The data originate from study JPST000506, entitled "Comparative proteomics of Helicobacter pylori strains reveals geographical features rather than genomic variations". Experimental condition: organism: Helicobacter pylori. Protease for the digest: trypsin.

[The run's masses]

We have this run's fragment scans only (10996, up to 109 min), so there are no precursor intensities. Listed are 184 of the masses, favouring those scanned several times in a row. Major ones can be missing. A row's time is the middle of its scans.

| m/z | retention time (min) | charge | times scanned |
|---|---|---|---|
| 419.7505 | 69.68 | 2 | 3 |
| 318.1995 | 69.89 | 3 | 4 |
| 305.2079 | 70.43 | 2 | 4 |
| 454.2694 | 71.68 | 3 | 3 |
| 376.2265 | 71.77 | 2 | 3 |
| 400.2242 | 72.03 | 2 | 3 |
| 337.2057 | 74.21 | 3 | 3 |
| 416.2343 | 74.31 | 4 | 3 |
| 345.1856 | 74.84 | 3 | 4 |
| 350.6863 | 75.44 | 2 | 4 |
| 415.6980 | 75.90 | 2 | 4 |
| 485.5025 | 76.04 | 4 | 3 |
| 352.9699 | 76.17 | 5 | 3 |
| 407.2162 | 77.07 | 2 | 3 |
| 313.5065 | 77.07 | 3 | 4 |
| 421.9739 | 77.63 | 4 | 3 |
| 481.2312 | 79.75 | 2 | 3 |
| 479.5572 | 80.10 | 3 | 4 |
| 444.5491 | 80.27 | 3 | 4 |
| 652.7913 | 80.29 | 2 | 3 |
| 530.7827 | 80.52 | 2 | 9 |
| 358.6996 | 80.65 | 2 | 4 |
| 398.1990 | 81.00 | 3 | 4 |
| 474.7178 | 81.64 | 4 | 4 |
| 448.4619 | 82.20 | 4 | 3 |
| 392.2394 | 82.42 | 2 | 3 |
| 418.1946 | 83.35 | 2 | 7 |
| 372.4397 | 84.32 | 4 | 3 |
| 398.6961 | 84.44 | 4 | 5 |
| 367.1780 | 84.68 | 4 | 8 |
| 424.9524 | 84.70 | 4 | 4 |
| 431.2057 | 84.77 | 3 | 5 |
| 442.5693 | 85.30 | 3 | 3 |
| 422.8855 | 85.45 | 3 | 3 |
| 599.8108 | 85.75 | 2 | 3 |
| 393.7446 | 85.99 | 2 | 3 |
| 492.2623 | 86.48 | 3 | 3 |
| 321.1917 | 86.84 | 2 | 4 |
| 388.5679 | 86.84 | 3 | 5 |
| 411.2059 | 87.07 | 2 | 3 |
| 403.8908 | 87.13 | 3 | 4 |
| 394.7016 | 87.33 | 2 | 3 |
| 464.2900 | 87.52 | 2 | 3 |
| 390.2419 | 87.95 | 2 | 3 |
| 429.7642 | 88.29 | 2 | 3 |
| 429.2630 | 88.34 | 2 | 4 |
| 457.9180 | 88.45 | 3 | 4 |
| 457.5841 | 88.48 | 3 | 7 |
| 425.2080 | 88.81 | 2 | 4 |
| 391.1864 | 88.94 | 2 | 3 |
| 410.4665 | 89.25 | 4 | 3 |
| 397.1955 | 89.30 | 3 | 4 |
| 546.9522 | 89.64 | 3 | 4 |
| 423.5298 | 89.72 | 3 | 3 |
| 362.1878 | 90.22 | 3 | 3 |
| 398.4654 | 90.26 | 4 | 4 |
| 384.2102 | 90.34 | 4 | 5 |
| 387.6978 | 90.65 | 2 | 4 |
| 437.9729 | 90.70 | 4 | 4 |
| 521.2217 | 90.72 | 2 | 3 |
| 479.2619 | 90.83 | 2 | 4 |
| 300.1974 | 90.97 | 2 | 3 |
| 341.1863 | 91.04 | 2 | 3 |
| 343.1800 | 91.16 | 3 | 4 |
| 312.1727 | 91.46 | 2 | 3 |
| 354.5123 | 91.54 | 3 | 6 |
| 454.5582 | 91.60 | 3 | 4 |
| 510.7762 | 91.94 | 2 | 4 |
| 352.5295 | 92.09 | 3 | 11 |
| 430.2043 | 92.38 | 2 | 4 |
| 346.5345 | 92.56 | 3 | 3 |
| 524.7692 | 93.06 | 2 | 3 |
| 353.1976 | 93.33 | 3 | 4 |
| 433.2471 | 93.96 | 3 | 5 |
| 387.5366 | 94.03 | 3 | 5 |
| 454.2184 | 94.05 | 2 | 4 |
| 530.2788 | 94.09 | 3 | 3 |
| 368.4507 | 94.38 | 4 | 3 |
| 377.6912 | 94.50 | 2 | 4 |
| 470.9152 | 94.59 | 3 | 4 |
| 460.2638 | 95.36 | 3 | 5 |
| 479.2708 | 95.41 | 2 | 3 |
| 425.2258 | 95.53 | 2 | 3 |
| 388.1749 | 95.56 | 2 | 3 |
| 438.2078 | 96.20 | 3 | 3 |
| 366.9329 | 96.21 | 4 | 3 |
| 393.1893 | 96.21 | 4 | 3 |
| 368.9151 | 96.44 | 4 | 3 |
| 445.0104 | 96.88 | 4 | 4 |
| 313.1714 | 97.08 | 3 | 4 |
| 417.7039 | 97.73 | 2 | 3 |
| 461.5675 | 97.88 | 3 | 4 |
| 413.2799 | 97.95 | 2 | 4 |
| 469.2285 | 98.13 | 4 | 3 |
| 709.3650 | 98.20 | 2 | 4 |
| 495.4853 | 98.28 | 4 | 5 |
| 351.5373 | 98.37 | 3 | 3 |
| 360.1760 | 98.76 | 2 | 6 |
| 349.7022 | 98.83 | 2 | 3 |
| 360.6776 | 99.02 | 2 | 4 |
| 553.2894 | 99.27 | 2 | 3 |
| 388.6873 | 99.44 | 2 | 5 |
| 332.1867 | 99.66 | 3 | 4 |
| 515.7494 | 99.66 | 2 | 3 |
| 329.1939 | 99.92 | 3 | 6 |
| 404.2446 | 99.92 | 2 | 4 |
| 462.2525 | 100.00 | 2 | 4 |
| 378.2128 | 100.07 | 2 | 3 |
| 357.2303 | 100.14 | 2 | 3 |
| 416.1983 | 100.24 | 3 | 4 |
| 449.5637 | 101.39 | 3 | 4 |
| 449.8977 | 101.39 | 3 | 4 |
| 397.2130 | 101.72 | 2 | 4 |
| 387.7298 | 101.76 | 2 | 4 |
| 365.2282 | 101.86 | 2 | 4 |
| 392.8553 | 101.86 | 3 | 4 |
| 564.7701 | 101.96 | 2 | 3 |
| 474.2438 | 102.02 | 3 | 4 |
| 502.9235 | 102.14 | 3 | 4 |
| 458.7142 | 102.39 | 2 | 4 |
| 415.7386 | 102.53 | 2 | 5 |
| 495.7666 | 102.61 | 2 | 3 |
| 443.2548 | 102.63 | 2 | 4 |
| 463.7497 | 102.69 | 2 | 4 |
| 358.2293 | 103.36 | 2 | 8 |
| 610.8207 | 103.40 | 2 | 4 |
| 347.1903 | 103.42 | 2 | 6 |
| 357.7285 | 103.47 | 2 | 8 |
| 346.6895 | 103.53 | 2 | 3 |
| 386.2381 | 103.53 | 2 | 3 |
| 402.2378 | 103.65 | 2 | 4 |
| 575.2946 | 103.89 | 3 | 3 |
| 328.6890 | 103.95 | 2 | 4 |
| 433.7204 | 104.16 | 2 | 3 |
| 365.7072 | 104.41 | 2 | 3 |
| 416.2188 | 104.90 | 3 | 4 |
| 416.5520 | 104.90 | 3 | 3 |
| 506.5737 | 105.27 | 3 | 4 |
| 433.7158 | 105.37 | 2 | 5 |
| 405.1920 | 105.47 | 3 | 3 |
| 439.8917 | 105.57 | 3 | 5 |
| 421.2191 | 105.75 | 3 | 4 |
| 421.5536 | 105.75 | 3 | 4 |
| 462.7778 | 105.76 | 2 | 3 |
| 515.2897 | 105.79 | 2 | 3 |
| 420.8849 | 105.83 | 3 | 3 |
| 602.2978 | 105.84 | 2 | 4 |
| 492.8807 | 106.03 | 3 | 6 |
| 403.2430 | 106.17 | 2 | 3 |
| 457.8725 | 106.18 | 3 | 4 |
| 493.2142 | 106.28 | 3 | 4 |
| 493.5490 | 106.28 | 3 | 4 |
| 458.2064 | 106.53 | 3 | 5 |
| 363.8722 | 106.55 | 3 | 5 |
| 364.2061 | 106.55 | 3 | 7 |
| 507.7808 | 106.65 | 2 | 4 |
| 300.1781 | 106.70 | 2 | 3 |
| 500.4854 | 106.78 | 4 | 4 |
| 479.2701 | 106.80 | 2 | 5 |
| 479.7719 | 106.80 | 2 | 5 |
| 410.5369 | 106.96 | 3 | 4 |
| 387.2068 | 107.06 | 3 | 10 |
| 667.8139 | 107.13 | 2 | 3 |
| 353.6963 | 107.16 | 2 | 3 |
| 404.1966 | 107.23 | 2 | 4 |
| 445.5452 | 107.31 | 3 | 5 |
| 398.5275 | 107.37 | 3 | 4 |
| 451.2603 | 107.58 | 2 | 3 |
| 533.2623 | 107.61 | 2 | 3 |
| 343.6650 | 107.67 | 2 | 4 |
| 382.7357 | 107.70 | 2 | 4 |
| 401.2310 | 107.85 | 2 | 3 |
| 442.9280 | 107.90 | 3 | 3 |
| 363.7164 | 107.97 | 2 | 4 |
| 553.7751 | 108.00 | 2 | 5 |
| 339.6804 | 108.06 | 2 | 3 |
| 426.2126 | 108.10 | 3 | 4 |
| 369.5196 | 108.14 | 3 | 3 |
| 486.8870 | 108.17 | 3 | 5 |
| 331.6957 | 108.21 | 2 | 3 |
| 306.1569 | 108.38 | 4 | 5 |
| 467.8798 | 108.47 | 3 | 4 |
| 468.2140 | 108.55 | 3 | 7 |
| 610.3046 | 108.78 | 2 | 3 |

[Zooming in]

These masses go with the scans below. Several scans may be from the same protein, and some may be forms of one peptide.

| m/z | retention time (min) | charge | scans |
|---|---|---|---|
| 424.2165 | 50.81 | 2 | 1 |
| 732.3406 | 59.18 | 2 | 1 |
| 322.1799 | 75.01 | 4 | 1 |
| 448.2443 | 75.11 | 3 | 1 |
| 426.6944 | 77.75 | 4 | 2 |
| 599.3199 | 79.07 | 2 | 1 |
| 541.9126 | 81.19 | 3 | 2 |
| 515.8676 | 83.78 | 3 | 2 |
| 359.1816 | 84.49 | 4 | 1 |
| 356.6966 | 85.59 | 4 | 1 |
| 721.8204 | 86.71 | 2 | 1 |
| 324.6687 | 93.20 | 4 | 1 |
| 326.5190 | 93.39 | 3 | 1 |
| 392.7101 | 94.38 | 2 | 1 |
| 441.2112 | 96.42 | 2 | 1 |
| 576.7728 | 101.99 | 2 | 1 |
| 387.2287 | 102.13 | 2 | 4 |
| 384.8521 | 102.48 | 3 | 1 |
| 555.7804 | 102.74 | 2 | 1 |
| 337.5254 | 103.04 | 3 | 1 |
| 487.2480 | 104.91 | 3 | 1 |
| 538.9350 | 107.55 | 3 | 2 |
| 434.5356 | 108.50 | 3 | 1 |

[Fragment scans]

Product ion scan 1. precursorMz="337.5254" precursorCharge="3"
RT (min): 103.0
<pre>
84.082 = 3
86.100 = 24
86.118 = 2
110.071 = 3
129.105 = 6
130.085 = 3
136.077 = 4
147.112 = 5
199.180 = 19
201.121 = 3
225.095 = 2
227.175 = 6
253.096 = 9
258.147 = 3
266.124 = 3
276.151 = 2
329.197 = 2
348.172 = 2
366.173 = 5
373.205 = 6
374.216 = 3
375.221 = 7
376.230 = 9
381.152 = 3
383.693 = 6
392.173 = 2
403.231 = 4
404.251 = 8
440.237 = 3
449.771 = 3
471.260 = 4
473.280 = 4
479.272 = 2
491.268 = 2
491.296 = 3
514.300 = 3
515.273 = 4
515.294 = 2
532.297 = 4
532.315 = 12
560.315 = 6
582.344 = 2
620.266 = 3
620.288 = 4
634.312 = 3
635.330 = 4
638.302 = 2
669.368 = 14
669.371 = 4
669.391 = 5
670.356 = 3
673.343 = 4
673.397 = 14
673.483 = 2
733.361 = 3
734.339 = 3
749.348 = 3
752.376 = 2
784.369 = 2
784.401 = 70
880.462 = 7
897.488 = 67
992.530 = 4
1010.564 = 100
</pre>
Marked peaks: 84.082 imm(K-NH3), 110.071 imm(H), 130.085 y1-NH3, 147.112 y1, 199.180 a2, 227.175 b2, 253.096 internal-DH, 258.147 y5-NH3^2+, 266.124 internal-HQ, 381.152 internal-DHQ, 383.693 y7-H2O^2+, 404.251 y4, 440.237 y8-H2O^2+, 514.300 y5-H2O, 515.273 y5-NH3, 532.315 y5, 669.368 y6, 733.361 b7-H2O, 734.339 b7-NH3, 784.401 y7, 880.462 y8-NH3, 897.488 y8, 1010.564 precursor
Best hit: LLDHQGSLK
Estimated confidence: high
Alternative assignments: none

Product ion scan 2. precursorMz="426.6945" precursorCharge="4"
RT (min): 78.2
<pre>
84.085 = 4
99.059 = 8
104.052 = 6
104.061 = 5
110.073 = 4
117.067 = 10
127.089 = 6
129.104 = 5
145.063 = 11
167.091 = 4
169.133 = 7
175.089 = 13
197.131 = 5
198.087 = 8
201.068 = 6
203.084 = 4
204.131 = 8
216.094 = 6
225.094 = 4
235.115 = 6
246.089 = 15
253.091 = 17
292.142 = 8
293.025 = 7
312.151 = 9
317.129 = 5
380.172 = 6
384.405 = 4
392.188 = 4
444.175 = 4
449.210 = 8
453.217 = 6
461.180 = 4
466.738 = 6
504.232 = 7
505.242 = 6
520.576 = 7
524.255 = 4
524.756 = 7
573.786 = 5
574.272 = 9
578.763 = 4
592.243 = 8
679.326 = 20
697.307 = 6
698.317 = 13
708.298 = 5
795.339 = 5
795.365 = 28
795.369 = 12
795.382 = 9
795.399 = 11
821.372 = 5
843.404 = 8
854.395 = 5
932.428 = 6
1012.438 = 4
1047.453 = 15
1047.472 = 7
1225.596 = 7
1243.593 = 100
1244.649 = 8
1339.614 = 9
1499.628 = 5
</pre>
Marked peaks: none
Best hit: unassigned

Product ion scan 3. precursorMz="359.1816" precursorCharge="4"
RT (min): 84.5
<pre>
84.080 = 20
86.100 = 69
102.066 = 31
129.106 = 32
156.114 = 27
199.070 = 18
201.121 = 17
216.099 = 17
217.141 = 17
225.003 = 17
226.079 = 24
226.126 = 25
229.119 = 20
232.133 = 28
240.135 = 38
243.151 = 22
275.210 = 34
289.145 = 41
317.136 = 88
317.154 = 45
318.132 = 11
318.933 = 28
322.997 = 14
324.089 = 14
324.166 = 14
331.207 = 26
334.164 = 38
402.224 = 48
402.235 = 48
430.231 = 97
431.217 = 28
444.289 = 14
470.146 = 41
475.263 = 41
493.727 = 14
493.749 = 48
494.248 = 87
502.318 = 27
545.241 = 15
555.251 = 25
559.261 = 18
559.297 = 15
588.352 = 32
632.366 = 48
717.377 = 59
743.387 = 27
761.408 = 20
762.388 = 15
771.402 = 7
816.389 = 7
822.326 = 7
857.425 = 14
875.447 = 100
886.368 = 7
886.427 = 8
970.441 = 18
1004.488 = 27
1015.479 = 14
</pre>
Marked peaks: 84.080 imm(K-NH3), 275.210 y2, 289.145 a2, 317.136 b2, 402.224 a3, 430.231 b3, 493.749 y8-H2O^2+, 559.261 b4, 559.297 y9^2+, 632.366 y5, 743.387 y6-H2O, 761.408 y6, 857.425 y7-H2O, 875.447 y7, 1004.488 y8
Best hit: RC[+57.0215]IENEDIEKK
Estimated confidence: high
Alternative assignments: none

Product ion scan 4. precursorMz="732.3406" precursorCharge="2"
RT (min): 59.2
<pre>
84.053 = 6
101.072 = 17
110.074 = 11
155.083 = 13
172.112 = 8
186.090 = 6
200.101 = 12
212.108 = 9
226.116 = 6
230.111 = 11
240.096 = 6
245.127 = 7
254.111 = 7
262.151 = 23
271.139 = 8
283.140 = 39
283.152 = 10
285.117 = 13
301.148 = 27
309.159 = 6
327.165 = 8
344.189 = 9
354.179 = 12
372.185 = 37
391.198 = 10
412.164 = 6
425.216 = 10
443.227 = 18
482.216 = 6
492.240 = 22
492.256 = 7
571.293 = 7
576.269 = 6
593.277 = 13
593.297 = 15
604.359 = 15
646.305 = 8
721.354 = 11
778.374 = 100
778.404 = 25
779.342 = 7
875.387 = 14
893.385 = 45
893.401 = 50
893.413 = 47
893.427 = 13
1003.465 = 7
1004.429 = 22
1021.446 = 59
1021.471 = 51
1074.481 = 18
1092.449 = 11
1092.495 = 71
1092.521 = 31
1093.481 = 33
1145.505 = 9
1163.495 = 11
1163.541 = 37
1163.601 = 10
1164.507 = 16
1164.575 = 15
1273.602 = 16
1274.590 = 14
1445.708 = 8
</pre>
Marked peaks: 101.072 imm(Q), 155.083 b2-H2O, 186.090 internal-GQ, 245.127 y2-NH3, 262.151 y2, 271.139 internal-QAA, 283.140 b3-H2O, 301.148 b3, 354.179 b4-H2O, 372.185 b4, 391.198 y3, 425.216 b5-H2O, 443.227 b5, 492.240 y4, 571.293 b6, 576.269 y5-NH3, 593.297 y5, 646.305 y12^2+, 721.354 y6, 778.374 y7, 875.387 y8-H2O, 893.401 y8, 1003.465 y9-H2O, 1004.429 y9-NH3, 1021.446 y9, 1074.481 y10-H2O, 1092.495 y10, 1145.505 y11-H2O, 1163.541 y11, 1273.602 y12-H2O, 1274.590 y12-NH3
Best hit: ATQAAQDGQTTESR
Estimated confidence: high
Alternative assignments: none

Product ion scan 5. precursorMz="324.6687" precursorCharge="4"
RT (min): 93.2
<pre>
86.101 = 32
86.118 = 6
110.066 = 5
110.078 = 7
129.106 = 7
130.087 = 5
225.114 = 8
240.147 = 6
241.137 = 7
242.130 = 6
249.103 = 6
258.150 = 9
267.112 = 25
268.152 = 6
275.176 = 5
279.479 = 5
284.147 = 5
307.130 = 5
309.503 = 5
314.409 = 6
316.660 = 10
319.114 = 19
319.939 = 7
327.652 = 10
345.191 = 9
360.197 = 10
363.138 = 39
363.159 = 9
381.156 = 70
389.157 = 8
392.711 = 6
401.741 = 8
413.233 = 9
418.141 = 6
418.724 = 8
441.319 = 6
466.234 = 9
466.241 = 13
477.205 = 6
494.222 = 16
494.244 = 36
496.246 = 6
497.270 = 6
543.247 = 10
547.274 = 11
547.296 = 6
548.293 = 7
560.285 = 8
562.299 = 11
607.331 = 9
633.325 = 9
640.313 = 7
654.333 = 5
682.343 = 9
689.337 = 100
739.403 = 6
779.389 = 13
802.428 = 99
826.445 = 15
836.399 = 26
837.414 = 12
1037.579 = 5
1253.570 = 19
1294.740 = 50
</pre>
Marked peaks: 130.087 y1-NH3, 249.103 b2-H2O, 258.150 y2-NH3, 267.112 b2, 268.152 y7^3+, 275.176 y2, 316.660 y5^2+, 363.138 b3-H2O, 381.156 b3, 477.205 b4-NH3, 494.244 b4, 607.331 b5, 689.337 y6, 802.428 y7
Best hit: HENIIGHGYQK
Estimated confidence: high
Alternative assignments: none

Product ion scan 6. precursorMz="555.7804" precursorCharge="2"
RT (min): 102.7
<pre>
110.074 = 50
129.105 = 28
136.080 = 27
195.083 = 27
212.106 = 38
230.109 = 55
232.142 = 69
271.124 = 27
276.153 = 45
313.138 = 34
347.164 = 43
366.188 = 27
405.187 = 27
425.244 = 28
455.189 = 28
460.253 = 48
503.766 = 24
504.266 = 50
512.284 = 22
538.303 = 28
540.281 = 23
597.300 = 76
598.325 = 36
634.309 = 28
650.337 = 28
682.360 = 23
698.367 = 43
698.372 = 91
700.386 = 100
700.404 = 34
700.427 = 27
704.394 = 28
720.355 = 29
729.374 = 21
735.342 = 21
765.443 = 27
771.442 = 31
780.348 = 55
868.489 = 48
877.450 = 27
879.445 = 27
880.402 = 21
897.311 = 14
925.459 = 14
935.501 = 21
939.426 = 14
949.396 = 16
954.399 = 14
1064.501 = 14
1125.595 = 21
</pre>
Marked peaks: none
Best hit: no peptide assigned

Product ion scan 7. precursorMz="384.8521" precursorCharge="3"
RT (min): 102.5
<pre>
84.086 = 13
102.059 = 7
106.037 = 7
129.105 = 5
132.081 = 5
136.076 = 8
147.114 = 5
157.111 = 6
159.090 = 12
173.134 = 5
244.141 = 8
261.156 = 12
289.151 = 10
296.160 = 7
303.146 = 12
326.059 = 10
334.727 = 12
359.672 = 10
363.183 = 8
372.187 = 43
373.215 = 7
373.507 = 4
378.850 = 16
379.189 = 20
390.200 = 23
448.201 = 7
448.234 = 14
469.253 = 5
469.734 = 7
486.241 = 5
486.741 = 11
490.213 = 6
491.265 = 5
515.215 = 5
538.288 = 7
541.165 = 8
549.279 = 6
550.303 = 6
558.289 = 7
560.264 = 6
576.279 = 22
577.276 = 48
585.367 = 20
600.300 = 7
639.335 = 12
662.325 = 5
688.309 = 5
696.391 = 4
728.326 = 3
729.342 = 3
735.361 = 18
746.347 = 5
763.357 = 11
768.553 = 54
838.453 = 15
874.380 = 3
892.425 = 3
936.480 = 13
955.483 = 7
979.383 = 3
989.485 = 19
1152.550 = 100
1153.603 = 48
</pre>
Marked peaks: 136.076 imm(Y), 147.114 y1, 159.090 imm(W), 261.156 y2, 303.146 b2-NH3, 372.187 y3-H2O, 378.850 precursor-H2O^3+, 390.200 y3, 448.234 b3, 486.241 y7-H2O^2+, 486.741 y7-NH3^2+, 549.279 a4, 576.279 y4, 577.276 b4, 735.361 a5, 763.357 b5, 874.380 b6-H2O, 989.485 y7, 1152.550 precursor
Best hit: YRQEWENK
Estimated confidence: high
Alternative assignments: none

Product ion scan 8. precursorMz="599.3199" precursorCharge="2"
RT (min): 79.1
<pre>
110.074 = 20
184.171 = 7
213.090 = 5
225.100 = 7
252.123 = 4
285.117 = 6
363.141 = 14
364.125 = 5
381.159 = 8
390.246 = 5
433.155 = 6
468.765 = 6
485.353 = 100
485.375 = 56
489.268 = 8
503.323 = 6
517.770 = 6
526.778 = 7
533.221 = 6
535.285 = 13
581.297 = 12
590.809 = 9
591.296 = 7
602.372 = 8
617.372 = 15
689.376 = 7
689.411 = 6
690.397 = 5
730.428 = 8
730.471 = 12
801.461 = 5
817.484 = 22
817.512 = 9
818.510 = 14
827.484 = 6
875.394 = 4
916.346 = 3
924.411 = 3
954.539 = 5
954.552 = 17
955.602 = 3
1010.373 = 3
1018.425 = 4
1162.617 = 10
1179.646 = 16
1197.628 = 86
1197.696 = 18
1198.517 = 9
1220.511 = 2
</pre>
Marked peaks: 110.074 imm(H), 363.141 b3-H2O, 364.125 b3-NH3, 381.159 b3, 390.246 y3, 468.765 y8-H2O^2+, 503.323 y4, 590.809 precursor-NH3^2+, 617.372 y5, 730.471 y6, 817.484 y7, 954.552 y8, 1197.628 precursor
Best hit: ENHSINISRK
Estimated confidence: high
Alternative assignments: none

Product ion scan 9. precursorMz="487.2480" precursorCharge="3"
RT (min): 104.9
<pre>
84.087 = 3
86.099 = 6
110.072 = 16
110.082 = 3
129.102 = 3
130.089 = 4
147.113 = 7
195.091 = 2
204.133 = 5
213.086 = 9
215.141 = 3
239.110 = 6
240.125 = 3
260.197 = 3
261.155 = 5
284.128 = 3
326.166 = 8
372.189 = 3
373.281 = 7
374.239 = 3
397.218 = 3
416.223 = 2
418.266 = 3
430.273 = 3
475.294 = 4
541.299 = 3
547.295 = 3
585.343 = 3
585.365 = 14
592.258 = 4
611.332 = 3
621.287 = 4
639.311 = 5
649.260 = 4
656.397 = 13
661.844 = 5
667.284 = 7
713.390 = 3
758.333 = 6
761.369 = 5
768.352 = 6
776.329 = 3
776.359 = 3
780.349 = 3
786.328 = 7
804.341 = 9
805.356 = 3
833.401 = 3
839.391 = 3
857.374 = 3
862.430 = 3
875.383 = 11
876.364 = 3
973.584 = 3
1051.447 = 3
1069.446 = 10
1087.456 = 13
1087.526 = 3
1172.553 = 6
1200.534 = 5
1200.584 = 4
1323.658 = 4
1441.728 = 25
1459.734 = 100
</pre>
Marked peaks: 86.099 imm(L/I), 110.072 imm(H), 129.102 y1-H2O, 130.089 y1-NH3, 147.113 y1, 239.110 b2, 260.197 y2, 373.281 y3, 585.365 y5, 592.258 b7-H2O, 649.260 b8-H2O, 656.397 y6, 661.844 y14^2+, 667.284 b8, 786.328 b9-H2O, 804.341 b9, 857.374 b10-H2O, 875.383 b10, 1069.446 b12-H2O, 1087.456 b12, 1172.553 a13, 1200.534 b13, 1459.734 precursor
Best hit: HTEGAGGGHAPDIIK
Estimated confidence: high
Alternative assignments: none

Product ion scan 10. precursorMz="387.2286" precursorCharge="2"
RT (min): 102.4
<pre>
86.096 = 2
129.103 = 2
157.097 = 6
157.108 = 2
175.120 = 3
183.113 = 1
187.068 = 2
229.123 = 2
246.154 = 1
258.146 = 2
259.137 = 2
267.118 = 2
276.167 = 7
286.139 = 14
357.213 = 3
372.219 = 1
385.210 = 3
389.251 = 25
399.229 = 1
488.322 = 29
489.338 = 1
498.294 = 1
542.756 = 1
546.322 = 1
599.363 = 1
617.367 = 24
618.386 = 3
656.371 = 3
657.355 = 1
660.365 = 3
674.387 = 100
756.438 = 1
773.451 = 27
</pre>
Marked peaks: 86.096 imm(L/I), 129.103 a2, 157.097 b2, 157.108 y1-H2O, 175.120 y1, 258.146 a3, 259.137 y2-NH3, 276.167 y2, 286.139 b3, 357.213 a4, 385.210 b4, 389.251 y3, 399.229 internal-GEVI, 488.322 y4, 498.294 b5, 599.363 y5-H2O, 617.367 y5, 656.371 y6-H2O, 657.355 y6-NH3, 674.387 y6, 773.451 precursor
Best hit: VGEVITR
Estimated confidence: high
Alternative assignments: none

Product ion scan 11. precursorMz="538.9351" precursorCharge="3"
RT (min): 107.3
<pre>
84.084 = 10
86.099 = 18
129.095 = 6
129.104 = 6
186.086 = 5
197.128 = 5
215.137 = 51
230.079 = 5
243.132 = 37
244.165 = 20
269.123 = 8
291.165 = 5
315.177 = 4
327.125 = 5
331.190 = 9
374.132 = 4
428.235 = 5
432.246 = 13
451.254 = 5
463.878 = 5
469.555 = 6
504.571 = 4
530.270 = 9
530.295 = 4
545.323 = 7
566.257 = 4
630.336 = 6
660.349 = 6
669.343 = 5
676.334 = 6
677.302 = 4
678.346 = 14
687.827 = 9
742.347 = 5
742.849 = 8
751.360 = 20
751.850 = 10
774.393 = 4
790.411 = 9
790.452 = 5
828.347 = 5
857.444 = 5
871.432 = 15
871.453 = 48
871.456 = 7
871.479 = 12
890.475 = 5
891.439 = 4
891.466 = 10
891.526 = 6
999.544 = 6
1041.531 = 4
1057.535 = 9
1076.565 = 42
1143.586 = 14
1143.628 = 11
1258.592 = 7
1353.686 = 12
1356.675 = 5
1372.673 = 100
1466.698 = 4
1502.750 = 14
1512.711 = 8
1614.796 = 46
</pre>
Marked peaks: 86.099 imm(L/I), 215.137 a2, 230.079 internal-ND, 243.132 b2, 244.165 y2, 374.132 internal-NDGS, 432.246 y4, 545.323 y5, 660.349 y6, 742.347 y14-H2O^2+, 742.849 y14-NH3^2+, 751.360 y14^2+, 774.393 y7, 871.453 y8, 999.544 y9, 1143.586 y11, 1372.673 y13, 1614.796 precursor
Best hit: LENDGSKPNDLTSPK
Estimated confidence: high
Alternative assignments: none

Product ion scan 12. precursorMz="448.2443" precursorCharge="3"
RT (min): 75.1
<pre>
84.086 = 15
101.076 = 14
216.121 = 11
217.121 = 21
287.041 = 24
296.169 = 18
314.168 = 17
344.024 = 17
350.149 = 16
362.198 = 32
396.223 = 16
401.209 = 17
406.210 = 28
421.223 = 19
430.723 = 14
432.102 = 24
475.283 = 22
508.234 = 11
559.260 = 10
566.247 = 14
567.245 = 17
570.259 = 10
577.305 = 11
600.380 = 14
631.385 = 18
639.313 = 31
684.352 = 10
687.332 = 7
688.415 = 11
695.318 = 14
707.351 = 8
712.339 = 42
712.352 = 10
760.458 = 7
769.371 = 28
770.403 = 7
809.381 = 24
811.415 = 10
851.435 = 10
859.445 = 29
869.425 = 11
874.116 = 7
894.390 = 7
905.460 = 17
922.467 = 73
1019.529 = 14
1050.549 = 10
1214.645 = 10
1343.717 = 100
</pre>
Marked peaks: 362.198 y3, 475.283 y4, 631.385 y6, 684.352 a5, 695.318 b5-NH3, 712.352 b5, 769.371 b6, 1050.549 b9-H2O, 1214.645 y10
Best hit: KFH[+57.0215]NQGVISQK
Estimated confidence: very low
Alternative assignments: [+57.0215]-KFHNQGVISQK, very low; K[+57.0215]FHNQGVISQK, very low
Too few site-determining ions to place the modification firmly.

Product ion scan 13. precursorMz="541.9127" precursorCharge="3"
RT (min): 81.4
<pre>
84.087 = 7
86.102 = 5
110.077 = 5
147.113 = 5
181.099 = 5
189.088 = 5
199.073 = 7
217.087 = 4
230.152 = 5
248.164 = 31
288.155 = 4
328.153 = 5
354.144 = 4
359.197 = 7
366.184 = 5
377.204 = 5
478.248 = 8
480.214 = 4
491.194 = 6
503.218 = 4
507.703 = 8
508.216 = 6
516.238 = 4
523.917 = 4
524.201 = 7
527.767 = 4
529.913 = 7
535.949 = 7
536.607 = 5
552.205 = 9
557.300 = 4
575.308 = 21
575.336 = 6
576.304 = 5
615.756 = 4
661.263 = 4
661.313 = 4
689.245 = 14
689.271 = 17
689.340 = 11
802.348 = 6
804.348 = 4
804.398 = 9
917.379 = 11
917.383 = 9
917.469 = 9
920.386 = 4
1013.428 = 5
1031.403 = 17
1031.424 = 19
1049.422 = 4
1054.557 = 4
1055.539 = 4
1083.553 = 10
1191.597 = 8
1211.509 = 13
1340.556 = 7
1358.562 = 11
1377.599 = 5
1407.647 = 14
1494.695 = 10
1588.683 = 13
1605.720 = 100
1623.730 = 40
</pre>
Marked peaks: 147.113 y1, 189.088 a2, 199.073 b2-H2O, 217.087 b2, 230.152 y2-H2O, 248.164 y2, 288.155 y5^2+, 328.153 internal-PTE, 354.144 b6^2+, 359.197 y3-H2O, 377.204 y3, 478.248 y4, 527.767 y9^2+, 552.205 b5-H2O, 557.300 y5-H2O, 575.308 y5, 615.756 b11-NH3^2+, 689.271 b6-H2O, 689.340 y6, 802.348 b7-H2O, 917.379 b8-H2O, 917.469 y8, 1031.424 b9-H2O, 1049.422 b9, 1191.597 y10, 1358.562 b12-H2O, 1407.647 y12, 1494.695 y13, 1623.730 precursor
Best hit: ESSEHHLDNPTETK
Estimated confidence: high
Alternative assignments: none

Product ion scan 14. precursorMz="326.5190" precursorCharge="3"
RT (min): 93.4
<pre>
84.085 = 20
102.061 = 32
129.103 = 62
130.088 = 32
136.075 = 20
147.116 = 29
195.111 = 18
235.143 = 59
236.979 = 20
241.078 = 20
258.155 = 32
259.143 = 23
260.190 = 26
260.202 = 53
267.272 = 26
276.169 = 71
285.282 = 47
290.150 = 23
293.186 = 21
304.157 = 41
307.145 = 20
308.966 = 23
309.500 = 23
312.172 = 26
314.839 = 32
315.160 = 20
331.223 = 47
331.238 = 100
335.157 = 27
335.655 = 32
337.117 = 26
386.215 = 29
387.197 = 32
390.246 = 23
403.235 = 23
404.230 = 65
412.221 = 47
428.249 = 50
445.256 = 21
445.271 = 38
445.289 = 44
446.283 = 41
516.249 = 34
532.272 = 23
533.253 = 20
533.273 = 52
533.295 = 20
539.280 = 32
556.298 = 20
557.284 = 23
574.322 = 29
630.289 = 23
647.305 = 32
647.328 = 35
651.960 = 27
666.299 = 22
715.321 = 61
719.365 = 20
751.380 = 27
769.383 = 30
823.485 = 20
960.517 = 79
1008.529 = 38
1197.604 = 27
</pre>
Marked peaks: 129.103 y1-H2O, 130.088 y1-NH3, 147.116 y1, 259.143 b2-NH3, 276.169 b2, 315.160 b5-H2O^2+, 331.238 y3, 386.215 b3-H2O, 387.197 b3-NH3, 404.230 b3, 428.249 y4-NH3, 445.271 y4, 516.249 b4-NH3, 533.273 b4, 556.298 y5-H2O, 557.284 y5-NH3, 574.322 y5, 630.289 b5-NH3, 647.305 b5
Best hit: KFQENALK
Estimated confidence: fairly high
Alternative assignments: none

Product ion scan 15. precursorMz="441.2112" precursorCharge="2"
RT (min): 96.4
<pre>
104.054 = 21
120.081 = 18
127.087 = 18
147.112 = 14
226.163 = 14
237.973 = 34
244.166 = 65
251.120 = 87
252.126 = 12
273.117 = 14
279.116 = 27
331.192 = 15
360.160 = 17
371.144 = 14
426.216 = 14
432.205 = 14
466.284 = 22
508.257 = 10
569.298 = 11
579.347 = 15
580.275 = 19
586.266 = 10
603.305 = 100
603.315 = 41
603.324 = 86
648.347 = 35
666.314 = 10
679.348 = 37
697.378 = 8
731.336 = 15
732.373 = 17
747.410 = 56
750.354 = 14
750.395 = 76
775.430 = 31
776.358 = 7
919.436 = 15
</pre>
Marked peaks: 104.054 imm(M), 120.081 imm(F), 147.112 y1, 244.166 y2, 251.120 a2, 273.117 internal-SQG, 279.116 b2, 331.192 y3, 432.205 precursor-H2O^2+, 603.305 y6, 732.373 y7-H2O
Best hit: MFSQGSPK
Estimated confidence: fairly high
Alternative assignments: none

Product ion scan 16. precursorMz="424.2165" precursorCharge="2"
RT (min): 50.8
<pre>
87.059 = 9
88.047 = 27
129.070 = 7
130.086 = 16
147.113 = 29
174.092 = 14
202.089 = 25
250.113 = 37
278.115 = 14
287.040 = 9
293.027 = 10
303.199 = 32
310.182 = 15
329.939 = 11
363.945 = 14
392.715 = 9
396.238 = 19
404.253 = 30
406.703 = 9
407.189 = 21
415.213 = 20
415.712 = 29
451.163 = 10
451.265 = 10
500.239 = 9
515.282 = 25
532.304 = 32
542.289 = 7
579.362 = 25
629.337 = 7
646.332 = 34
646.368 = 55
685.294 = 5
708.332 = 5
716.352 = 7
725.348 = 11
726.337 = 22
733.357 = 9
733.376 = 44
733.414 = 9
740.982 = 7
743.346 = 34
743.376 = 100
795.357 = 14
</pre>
Marked peaks: 130.086 y1-NH3, 147.113 y1, 303.199 y3, 404.253 y4, 415.213 precursor-H2O^2+, 515.282 y5-NH3, 532.304 y5, 716.352 y7-NH3, 733.376 y7
Best hit: NSNQTGVK
Estimated confidence: fairly high
Alternative assignments: none

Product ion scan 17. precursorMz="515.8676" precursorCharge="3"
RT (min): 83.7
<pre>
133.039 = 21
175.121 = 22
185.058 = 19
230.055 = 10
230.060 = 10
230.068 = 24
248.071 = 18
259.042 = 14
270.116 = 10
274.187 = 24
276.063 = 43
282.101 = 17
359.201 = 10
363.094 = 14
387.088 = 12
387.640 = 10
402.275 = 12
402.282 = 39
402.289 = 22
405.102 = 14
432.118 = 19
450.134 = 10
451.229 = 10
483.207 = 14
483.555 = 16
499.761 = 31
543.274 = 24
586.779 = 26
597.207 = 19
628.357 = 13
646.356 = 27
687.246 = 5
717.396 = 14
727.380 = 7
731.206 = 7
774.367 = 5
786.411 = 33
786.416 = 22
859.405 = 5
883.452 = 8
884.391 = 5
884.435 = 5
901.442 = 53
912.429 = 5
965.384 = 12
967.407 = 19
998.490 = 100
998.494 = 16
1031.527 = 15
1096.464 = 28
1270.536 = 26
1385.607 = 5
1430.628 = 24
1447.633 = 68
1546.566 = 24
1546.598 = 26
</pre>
Marked peaks: 248.071 a2, 276.063 b2, 359.201 y6^2+, 363.094 b3, 402.282 y3, 432.118 b4-H2O, 450.134 b4, 451.229 y8-H3PO4^2+, 483.207 precursor-H3PO4^3+, 543.274 y10-H3PO4^2+, 586.779 y11-H3PO4^2+, 646.356 y5, 717.396 y6, 786.411 y7-H3PO4, 884.391 y7, 901.442 y8-H3PO4, 998.490 y9-H3PO4, 1096.464 y9, 1270.536 y11
Best hit: C[+57.0215]DSSPDS[+79.9663]AEDVRK
Estimated confidence: high
Alternative assignments: none

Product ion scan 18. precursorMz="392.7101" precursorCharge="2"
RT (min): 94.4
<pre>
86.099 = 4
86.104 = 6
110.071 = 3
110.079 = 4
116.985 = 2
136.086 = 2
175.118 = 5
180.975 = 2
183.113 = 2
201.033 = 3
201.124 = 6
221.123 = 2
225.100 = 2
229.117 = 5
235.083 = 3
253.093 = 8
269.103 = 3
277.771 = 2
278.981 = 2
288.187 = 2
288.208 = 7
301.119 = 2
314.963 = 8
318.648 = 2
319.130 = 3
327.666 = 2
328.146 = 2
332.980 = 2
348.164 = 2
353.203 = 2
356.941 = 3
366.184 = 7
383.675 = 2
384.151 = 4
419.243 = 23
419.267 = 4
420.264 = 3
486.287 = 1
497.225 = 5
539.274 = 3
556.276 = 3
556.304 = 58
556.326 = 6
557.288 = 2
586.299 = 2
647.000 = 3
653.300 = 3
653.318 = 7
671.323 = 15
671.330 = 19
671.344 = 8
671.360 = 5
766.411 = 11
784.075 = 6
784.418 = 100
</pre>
Marked peaks: none
Best hit: not identified

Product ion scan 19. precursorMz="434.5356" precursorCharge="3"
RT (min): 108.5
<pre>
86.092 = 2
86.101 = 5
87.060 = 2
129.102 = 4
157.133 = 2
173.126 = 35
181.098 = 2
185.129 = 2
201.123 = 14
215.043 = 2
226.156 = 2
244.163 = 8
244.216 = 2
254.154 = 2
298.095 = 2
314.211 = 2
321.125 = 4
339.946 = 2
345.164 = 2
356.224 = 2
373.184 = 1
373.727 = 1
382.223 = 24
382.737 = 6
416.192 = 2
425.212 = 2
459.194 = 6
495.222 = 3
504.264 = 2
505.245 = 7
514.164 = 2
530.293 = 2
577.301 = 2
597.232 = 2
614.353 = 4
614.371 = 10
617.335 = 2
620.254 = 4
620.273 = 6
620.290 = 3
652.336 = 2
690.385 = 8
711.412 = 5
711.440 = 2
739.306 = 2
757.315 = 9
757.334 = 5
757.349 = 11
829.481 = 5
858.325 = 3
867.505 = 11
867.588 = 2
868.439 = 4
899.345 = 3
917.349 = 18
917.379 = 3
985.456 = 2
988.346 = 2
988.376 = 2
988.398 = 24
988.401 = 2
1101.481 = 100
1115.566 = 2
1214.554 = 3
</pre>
Marked peaks: 129.102 y1-H2O, 157.133 internal-IA-CO, 173.126 a2, 185.129 internal-IA, 201.123 b2, 226.156 y2-H2O, 244.163 y2, 298.095 internal-C[+57.0215]H, 314.211 b3, 505.245 y4, 620.273 y5, 739.306 y6-H2O, 757.334 y6, 899.345 y7-H2O, 917.349 y7, 988.398 y8, 1101.481 y9, 1214.554 y10
Best hit: SLIAC[+57.0215]HDTC[+57.0215]PK
Estimated confidence: high
Alternative assignments: none

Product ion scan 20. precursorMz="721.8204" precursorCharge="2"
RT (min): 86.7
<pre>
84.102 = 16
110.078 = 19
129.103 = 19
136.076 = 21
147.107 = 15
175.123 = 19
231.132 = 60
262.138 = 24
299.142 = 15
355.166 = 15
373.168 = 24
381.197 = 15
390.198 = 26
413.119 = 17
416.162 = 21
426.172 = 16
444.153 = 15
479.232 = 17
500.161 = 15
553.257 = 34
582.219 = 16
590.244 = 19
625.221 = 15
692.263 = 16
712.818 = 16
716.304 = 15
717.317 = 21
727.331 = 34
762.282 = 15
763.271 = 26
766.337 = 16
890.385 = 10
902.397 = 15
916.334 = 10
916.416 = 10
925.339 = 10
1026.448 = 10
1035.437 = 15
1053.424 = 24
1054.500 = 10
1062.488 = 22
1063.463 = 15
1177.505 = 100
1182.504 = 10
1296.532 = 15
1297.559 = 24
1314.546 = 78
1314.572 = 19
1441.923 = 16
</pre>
Marked peaks: 129.103 y1-H2O, 136.076 imm(Y), 262.138 y2, 373.168 y3-NH3, 390.198 y3, 553.257 y4, 712.818 precursor-H2O^2+, 727.331 b6, 890.385 b7, 1035.437 b8-H2O, 1177.505 y9, 1296.532 b10, 1314.546 y10
Best hit: KHDC[+57.0215]SVYYQDK
Estimated confidence: high
Alternative assignments: none

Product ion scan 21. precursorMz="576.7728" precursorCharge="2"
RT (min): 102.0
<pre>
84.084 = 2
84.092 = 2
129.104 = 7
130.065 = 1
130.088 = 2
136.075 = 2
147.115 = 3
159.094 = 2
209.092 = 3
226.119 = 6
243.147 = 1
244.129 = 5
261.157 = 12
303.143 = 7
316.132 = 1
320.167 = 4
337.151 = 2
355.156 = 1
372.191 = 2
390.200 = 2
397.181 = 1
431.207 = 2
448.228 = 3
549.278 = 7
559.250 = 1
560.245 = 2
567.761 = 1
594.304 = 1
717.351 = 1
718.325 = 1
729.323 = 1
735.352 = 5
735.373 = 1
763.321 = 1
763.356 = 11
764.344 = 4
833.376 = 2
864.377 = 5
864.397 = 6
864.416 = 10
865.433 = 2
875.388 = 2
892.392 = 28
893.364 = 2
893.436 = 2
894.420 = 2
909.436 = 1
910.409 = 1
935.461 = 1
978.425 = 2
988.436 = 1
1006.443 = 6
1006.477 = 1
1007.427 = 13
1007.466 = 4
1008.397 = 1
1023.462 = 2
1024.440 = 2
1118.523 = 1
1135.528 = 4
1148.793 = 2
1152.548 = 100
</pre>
Same neutral mass as scan 7, at another charge and at about the same time. Recurring here: that scan's b3, b5, y1, y2 and y3.
Marked peaks: 129.104 y1-H2O, 130.088 y1-NH3, 136.075 imm(Y), 147.115 y1, 159.094 imm(W), 243.147 y2-H2O, 244.129 y2-NH3, 261.157 y2, 303.143 b2-NH3, 320.167 b2, 372.191 y3-H2O, 390.200 y3, 431.207 b3-NH3, 448.228 b3, 559.250 y4-NH3, 560.245 b4-NH3, 567.761 precursor-H2O^2+, 763.356 b5, 833.376 y6, 892.392 b6, 988.436 b7-H2O, 1006.443 b7, 1152.548 precursor
Best hit: YRQEWENK
Estimated confidence: high
Alternative assignments: none

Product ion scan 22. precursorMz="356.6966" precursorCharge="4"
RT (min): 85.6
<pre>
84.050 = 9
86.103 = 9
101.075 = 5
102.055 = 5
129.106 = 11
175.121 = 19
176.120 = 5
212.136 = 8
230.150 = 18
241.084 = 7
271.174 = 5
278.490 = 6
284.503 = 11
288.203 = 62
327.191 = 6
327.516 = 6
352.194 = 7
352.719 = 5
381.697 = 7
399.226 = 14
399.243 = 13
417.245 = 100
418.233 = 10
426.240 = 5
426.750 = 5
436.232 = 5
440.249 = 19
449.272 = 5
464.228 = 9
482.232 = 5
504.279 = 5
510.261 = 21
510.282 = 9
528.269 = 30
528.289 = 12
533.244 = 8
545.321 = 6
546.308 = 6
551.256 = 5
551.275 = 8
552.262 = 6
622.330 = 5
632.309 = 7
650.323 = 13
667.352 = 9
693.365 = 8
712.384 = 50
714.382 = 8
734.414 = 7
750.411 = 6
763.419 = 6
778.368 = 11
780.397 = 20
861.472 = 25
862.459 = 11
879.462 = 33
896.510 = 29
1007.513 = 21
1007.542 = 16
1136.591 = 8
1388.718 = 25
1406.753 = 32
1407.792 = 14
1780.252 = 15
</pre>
Marked peaks: 102.055 imm(E), 175.121 y1, 212.136 b2-H2O, 230.150 b2, 271.174 y2-NH3, 288.203 y2, 352.194 precursor-H2O^4+, 381.697 b7-H2O^2+, 417.245 y3, 464.228 internal-PTQH, 528.269 y4-NH3, 551.256 internal-PTQHS, 650.323 internal-PTQHSV, 693.365 b6, 712.384 precursor^2+, 714.382 y6-NH3, 780.397 b7, 879.462 b8, 1007.513 b9
Best hit: TKPTQHSVQELR
Estimated confidence: high
Alternative assignments: none

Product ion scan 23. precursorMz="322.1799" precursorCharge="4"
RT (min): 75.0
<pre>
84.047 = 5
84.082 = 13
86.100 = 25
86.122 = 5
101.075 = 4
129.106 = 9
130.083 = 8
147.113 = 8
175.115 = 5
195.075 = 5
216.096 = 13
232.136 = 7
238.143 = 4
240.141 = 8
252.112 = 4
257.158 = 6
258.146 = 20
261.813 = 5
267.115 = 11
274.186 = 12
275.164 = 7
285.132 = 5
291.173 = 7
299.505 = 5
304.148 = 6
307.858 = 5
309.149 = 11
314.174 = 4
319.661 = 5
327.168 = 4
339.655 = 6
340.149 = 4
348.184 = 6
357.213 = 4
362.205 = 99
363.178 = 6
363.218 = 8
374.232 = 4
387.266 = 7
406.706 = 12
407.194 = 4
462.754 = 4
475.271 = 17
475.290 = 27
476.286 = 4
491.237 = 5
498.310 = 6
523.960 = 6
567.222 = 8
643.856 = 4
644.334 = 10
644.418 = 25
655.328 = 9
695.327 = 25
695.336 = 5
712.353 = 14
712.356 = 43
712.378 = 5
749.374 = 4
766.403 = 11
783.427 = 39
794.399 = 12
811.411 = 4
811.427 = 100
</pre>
Marked peaks: 84.082 imm(K-NH3), 147.113 y1, 216.096 internal-SQ, 238.143 y4^2+, 258.146 y2-NH3, 285.132 internal-FH, 319.661 b5-NH3^2+, 357.213 internal-GVIS, 362.205 y3, 462.754 b8^2+, 475.290 y4, 655.328 b5, 695.327 b6-NH3, 712.353 b6, 783.427 a7, 794.399 b7-NH3, 811.427 b7
Best hit: KFHNQGVISQK
Estimated confidence: fairly high
Alternative assignments: none

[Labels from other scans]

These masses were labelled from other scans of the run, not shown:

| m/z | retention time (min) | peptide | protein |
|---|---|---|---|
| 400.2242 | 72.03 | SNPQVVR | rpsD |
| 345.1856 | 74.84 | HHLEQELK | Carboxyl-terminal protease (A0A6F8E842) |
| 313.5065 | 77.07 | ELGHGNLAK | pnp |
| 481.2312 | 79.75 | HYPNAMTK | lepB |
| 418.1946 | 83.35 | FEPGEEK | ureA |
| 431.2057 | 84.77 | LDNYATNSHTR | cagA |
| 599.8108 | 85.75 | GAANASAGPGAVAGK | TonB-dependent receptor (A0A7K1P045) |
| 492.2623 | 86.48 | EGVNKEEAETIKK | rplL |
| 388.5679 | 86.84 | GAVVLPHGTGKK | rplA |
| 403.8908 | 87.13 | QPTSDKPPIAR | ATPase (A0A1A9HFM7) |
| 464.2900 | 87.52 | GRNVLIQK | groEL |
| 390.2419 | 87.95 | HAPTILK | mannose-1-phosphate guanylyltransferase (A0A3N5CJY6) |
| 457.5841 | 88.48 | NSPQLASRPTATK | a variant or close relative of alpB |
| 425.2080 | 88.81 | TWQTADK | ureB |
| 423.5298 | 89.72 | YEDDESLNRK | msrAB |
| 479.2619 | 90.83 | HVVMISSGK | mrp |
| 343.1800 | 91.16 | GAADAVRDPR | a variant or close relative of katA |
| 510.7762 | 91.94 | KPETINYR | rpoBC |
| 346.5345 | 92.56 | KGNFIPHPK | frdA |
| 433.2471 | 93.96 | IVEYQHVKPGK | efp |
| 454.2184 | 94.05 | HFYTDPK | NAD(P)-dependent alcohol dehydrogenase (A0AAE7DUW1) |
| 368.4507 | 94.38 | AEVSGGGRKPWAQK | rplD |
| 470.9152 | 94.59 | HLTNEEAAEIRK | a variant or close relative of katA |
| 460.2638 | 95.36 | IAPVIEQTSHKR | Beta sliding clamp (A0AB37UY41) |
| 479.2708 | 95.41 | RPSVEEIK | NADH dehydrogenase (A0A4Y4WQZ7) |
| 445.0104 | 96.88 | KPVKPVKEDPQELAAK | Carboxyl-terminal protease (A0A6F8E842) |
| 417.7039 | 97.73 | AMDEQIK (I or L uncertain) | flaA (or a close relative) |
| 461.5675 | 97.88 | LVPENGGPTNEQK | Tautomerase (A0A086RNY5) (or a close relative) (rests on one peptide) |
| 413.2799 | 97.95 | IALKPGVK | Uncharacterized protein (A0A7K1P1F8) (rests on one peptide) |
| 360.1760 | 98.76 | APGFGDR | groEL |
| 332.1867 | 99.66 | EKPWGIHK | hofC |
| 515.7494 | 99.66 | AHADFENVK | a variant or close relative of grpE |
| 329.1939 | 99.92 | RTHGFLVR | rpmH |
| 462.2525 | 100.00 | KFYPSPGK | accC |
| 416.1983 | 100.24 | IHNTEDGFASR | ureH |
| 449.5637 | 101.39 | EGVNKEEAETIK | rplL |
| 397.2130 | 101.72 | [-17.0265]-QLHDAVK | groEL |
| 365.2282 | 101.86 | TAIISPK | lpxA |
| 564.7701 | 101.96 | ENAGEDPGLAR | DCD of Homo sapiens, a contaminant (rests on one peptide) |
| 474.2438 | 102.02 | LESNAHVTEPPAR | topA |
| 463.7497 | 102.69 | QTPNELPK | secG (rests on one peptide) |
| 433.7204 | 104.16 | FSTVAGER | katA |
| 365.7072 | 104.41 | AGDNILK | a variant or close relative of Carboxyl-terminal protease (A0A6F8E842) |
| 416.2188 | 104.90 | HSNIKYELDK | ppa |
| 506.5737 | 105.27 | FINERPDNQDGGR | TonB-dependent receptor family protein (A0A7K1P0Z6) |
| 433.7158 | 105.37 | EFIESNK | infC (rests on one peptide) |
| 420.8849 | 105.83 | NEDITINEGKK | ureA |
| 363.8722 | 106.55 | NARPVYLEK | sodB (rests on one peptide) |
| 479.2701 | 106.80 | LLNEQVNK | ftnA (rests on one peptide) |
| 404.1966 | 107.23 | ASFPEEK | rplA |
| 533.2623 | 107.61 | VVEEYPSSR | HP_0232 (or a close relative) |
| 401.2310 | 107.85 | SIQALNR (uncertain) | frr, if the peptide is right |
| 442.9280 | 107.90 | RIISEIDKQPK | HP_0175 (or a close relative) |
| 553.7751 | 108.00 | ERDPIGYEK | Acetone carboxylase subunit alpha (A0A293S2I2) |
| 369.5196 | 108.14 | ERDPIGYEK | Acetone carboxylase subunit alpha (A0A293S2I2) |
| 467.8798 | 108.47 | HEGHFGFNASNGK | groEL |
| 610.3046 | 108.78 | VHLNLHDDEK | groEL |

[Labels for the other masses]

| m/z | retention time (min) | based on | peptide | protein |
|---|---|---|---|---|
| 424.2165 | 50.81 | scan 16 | NSNQTGVK | a variant or close relative of flaA |
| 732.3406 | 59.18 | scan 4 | ATQAAQDGQTTESR | flaA |
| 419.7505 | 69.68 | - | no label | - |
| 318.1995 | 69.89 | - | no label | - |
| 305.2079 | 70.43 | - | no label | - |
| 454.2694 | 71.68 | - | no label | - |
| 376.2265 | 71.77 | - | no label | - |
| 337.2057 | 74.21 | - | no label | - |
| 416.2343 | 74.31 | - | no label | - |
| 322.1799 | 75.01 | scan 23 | KFHNQGVISQK | Outer membrane protein (A0A438ZIQ3) |
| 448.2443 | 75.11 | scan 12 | KFH[+57.0215]NQGVISQK (only a guess) | Outer membrane protein (A0A438ZIQ3), if the peptide is right |
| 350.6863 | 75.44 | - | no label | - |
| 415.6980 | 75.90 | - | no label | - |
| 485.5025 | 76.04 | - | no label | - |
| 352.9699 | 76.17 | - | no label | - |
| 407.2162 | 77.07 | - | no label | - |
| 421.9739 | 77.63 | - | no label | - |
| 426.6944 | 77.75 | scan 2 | no label | - |
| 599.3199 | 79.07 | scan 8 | ENHSINISRK | rpsA |
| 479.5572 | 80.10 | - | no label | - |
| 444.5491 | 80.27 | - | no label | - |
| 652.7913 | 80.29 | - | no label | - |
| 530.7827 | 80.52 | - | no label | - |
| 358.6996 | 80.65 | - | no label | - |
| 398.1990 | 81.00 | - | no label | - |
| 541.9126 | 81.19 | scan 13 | ESSEHHLDNPTETK | a variant or close relative of cag7 |
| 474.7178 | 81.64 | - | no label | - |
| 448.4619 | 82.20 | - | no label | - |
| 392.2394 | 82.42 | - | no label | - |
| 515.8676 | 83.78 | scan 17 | C[+57.0215]DSSPDS[+79.9663]AEDVRK | AHSG of Bos taurus, a contaminant |
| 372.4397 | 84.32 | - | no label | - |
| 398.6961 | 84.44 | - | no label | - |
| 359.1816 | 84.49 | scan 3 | RC[+57.0215]IENEDIEKK | fliS |
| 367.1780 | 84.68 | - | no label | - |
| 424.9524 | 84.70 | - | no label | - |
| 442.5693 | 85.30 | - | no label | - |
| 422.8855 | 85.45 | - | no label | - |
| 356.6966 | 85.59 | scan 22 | TKPTQHSVQELR | pyrG |
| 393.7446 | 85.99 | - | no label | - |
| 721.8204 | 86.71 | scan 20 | KHDC[+57.0215]SVYYQDK | HP_1042 |
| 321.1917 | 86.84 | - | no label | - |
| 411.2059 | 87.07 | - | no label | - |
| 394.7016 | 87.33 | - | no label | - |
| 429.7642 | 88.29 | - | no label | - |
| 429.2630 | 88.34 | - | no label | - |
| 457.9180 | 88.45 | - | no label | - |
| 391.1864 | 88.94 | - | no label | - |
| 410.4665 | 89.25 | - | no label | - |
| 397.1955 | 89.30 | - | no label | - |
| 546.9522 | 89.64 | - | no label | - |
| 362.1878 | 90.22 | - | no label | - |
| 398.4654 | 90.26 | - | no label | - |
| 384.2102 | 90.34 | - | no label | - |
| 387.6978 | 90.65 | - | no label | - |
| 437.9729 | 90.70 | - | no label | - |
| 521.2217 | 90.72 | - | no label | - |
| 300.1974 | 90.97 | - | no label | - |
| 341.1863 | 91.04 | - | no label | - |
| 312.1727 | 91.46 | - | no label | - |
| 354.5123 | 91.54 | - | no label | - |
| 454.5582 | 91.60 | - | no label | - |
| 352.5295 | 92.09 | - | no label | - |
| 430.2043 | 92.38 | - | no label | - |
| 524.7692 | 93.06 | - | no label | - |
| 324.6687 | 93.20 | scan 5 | HENIIGHGYQK | a variant or close relative of mqo |
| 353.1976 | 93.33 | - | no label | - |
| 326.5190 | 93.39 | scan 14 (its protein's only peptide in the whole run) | KFQENALK | chorismate mutase (A0A086RSR3) (rests on one peptide) |
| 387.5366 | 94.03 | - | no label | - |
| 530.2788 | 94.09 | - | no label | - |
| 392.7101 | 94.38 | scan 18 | no label | - |
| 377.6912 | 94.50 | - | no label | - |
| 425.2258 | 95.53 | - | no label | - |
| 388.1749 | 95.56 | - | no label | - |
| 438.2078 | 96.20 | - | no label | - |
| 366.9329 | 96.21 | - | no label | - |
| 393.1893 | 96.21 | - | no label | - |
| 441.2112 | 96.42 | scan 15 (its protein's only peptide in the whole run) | MFSQGSPK | flgG (rests on one peptide) |
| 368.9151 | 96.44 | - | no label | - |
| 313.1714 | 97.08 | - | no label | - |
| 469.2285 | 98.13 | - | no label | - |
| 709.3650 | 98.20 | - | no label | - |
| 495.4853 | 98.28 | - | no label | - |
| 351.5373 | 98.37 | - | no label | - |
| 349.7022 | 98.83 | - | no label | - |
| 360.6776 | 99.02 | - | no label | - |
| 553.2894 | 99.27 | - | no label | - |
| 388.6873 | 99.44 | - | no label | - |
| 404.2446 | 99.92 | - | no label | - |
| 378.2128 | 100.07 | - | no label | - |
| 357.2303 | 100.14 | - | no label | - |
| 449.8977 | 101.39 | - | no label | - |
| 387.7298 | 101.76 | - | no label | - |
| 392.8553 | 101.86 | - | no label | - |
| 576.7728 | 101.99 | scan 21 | YRQEWENK | pyrG |
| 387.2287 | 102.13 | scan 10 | VGEVITR | ureB |
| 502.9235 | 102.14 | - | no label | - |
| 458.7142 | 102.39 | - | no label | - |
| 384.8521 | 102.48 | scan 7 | YRQEWENK | pyrG |
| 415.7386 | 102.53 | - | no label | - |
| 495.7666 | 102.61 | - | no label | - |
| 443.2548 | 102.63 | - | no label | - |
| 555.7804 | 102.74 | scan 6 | no label | - |
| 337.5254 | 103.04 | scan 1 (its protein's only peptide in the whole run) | LLDHQGSLK | ABC transporter permease (A0AAE7AQY8) (rests on one peptide) |
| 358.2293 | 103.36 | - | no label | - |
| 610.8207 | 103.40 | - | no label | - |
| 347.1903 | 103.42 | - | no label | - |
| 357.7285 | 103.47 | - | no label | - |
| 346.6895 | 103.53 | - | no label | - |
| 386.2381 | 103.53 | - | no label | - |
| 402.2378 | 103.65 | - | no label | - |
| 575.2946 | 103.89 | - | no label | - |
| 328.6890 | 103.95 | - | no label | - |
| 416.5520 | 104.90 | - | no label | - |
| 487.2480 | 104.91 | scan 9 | HTEGAGGGHAPDIIK | ureB |
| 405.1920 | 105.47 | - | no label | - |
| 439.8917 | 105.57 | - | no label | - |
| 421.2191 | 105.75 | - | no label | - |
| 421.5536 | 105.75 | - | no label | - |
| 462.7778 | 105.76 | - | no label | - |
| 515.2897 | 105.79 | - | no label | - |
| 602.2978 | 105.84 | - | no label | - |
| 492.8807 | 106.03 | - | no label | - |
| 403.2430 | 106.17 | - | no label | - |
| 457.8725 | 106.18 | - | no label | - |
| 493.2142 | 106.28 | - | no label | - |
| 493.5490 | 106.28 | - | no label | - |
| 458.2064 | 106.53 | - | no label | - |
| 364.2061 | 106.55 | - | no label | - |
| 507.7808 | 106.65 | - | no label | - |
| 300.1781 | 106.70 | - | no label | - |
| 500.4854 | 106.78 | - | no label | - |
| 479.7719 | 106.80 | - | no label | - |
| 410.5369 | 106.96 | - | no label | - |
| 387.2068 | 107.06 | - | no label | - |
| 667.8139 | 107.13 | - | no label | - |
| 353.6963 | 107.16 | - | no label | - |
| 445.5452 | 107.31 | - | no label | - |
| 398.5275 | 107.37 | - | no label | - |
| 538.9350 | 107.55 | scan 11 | LENDGSKPNDLTSPK | bamA |
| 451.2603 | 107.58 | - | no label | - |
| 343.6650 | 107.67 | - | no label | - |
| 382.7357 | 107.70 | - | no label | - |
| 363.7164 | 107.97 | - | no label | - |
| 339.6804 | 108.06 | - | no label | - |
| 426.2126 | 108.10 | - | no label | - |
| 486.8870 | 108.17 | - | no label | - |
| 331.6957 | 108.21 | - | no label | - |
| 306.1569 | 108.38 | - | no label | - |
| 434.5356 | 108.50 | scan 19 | SLIAC[+57.0215]HDTC[+57.0215]PK | frdB |
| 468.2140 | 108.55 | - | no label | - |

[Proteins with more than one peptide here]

- Scans 4 and 16: 2 peptides of Flagellin A (flaA, P0A0S1) or of its close relatives.
- Scans 7, 21 and 22: 2 peptides of CTP synthase (pyrG, O25116). These scans cover residues 189-200 and 476-483 of its 538 residues.
- Scans 9 and 10: 2 peptides of Urease subunit beta (ureB, P69996). These scans cover residues 274-288 and 369-375 of its 569 residues.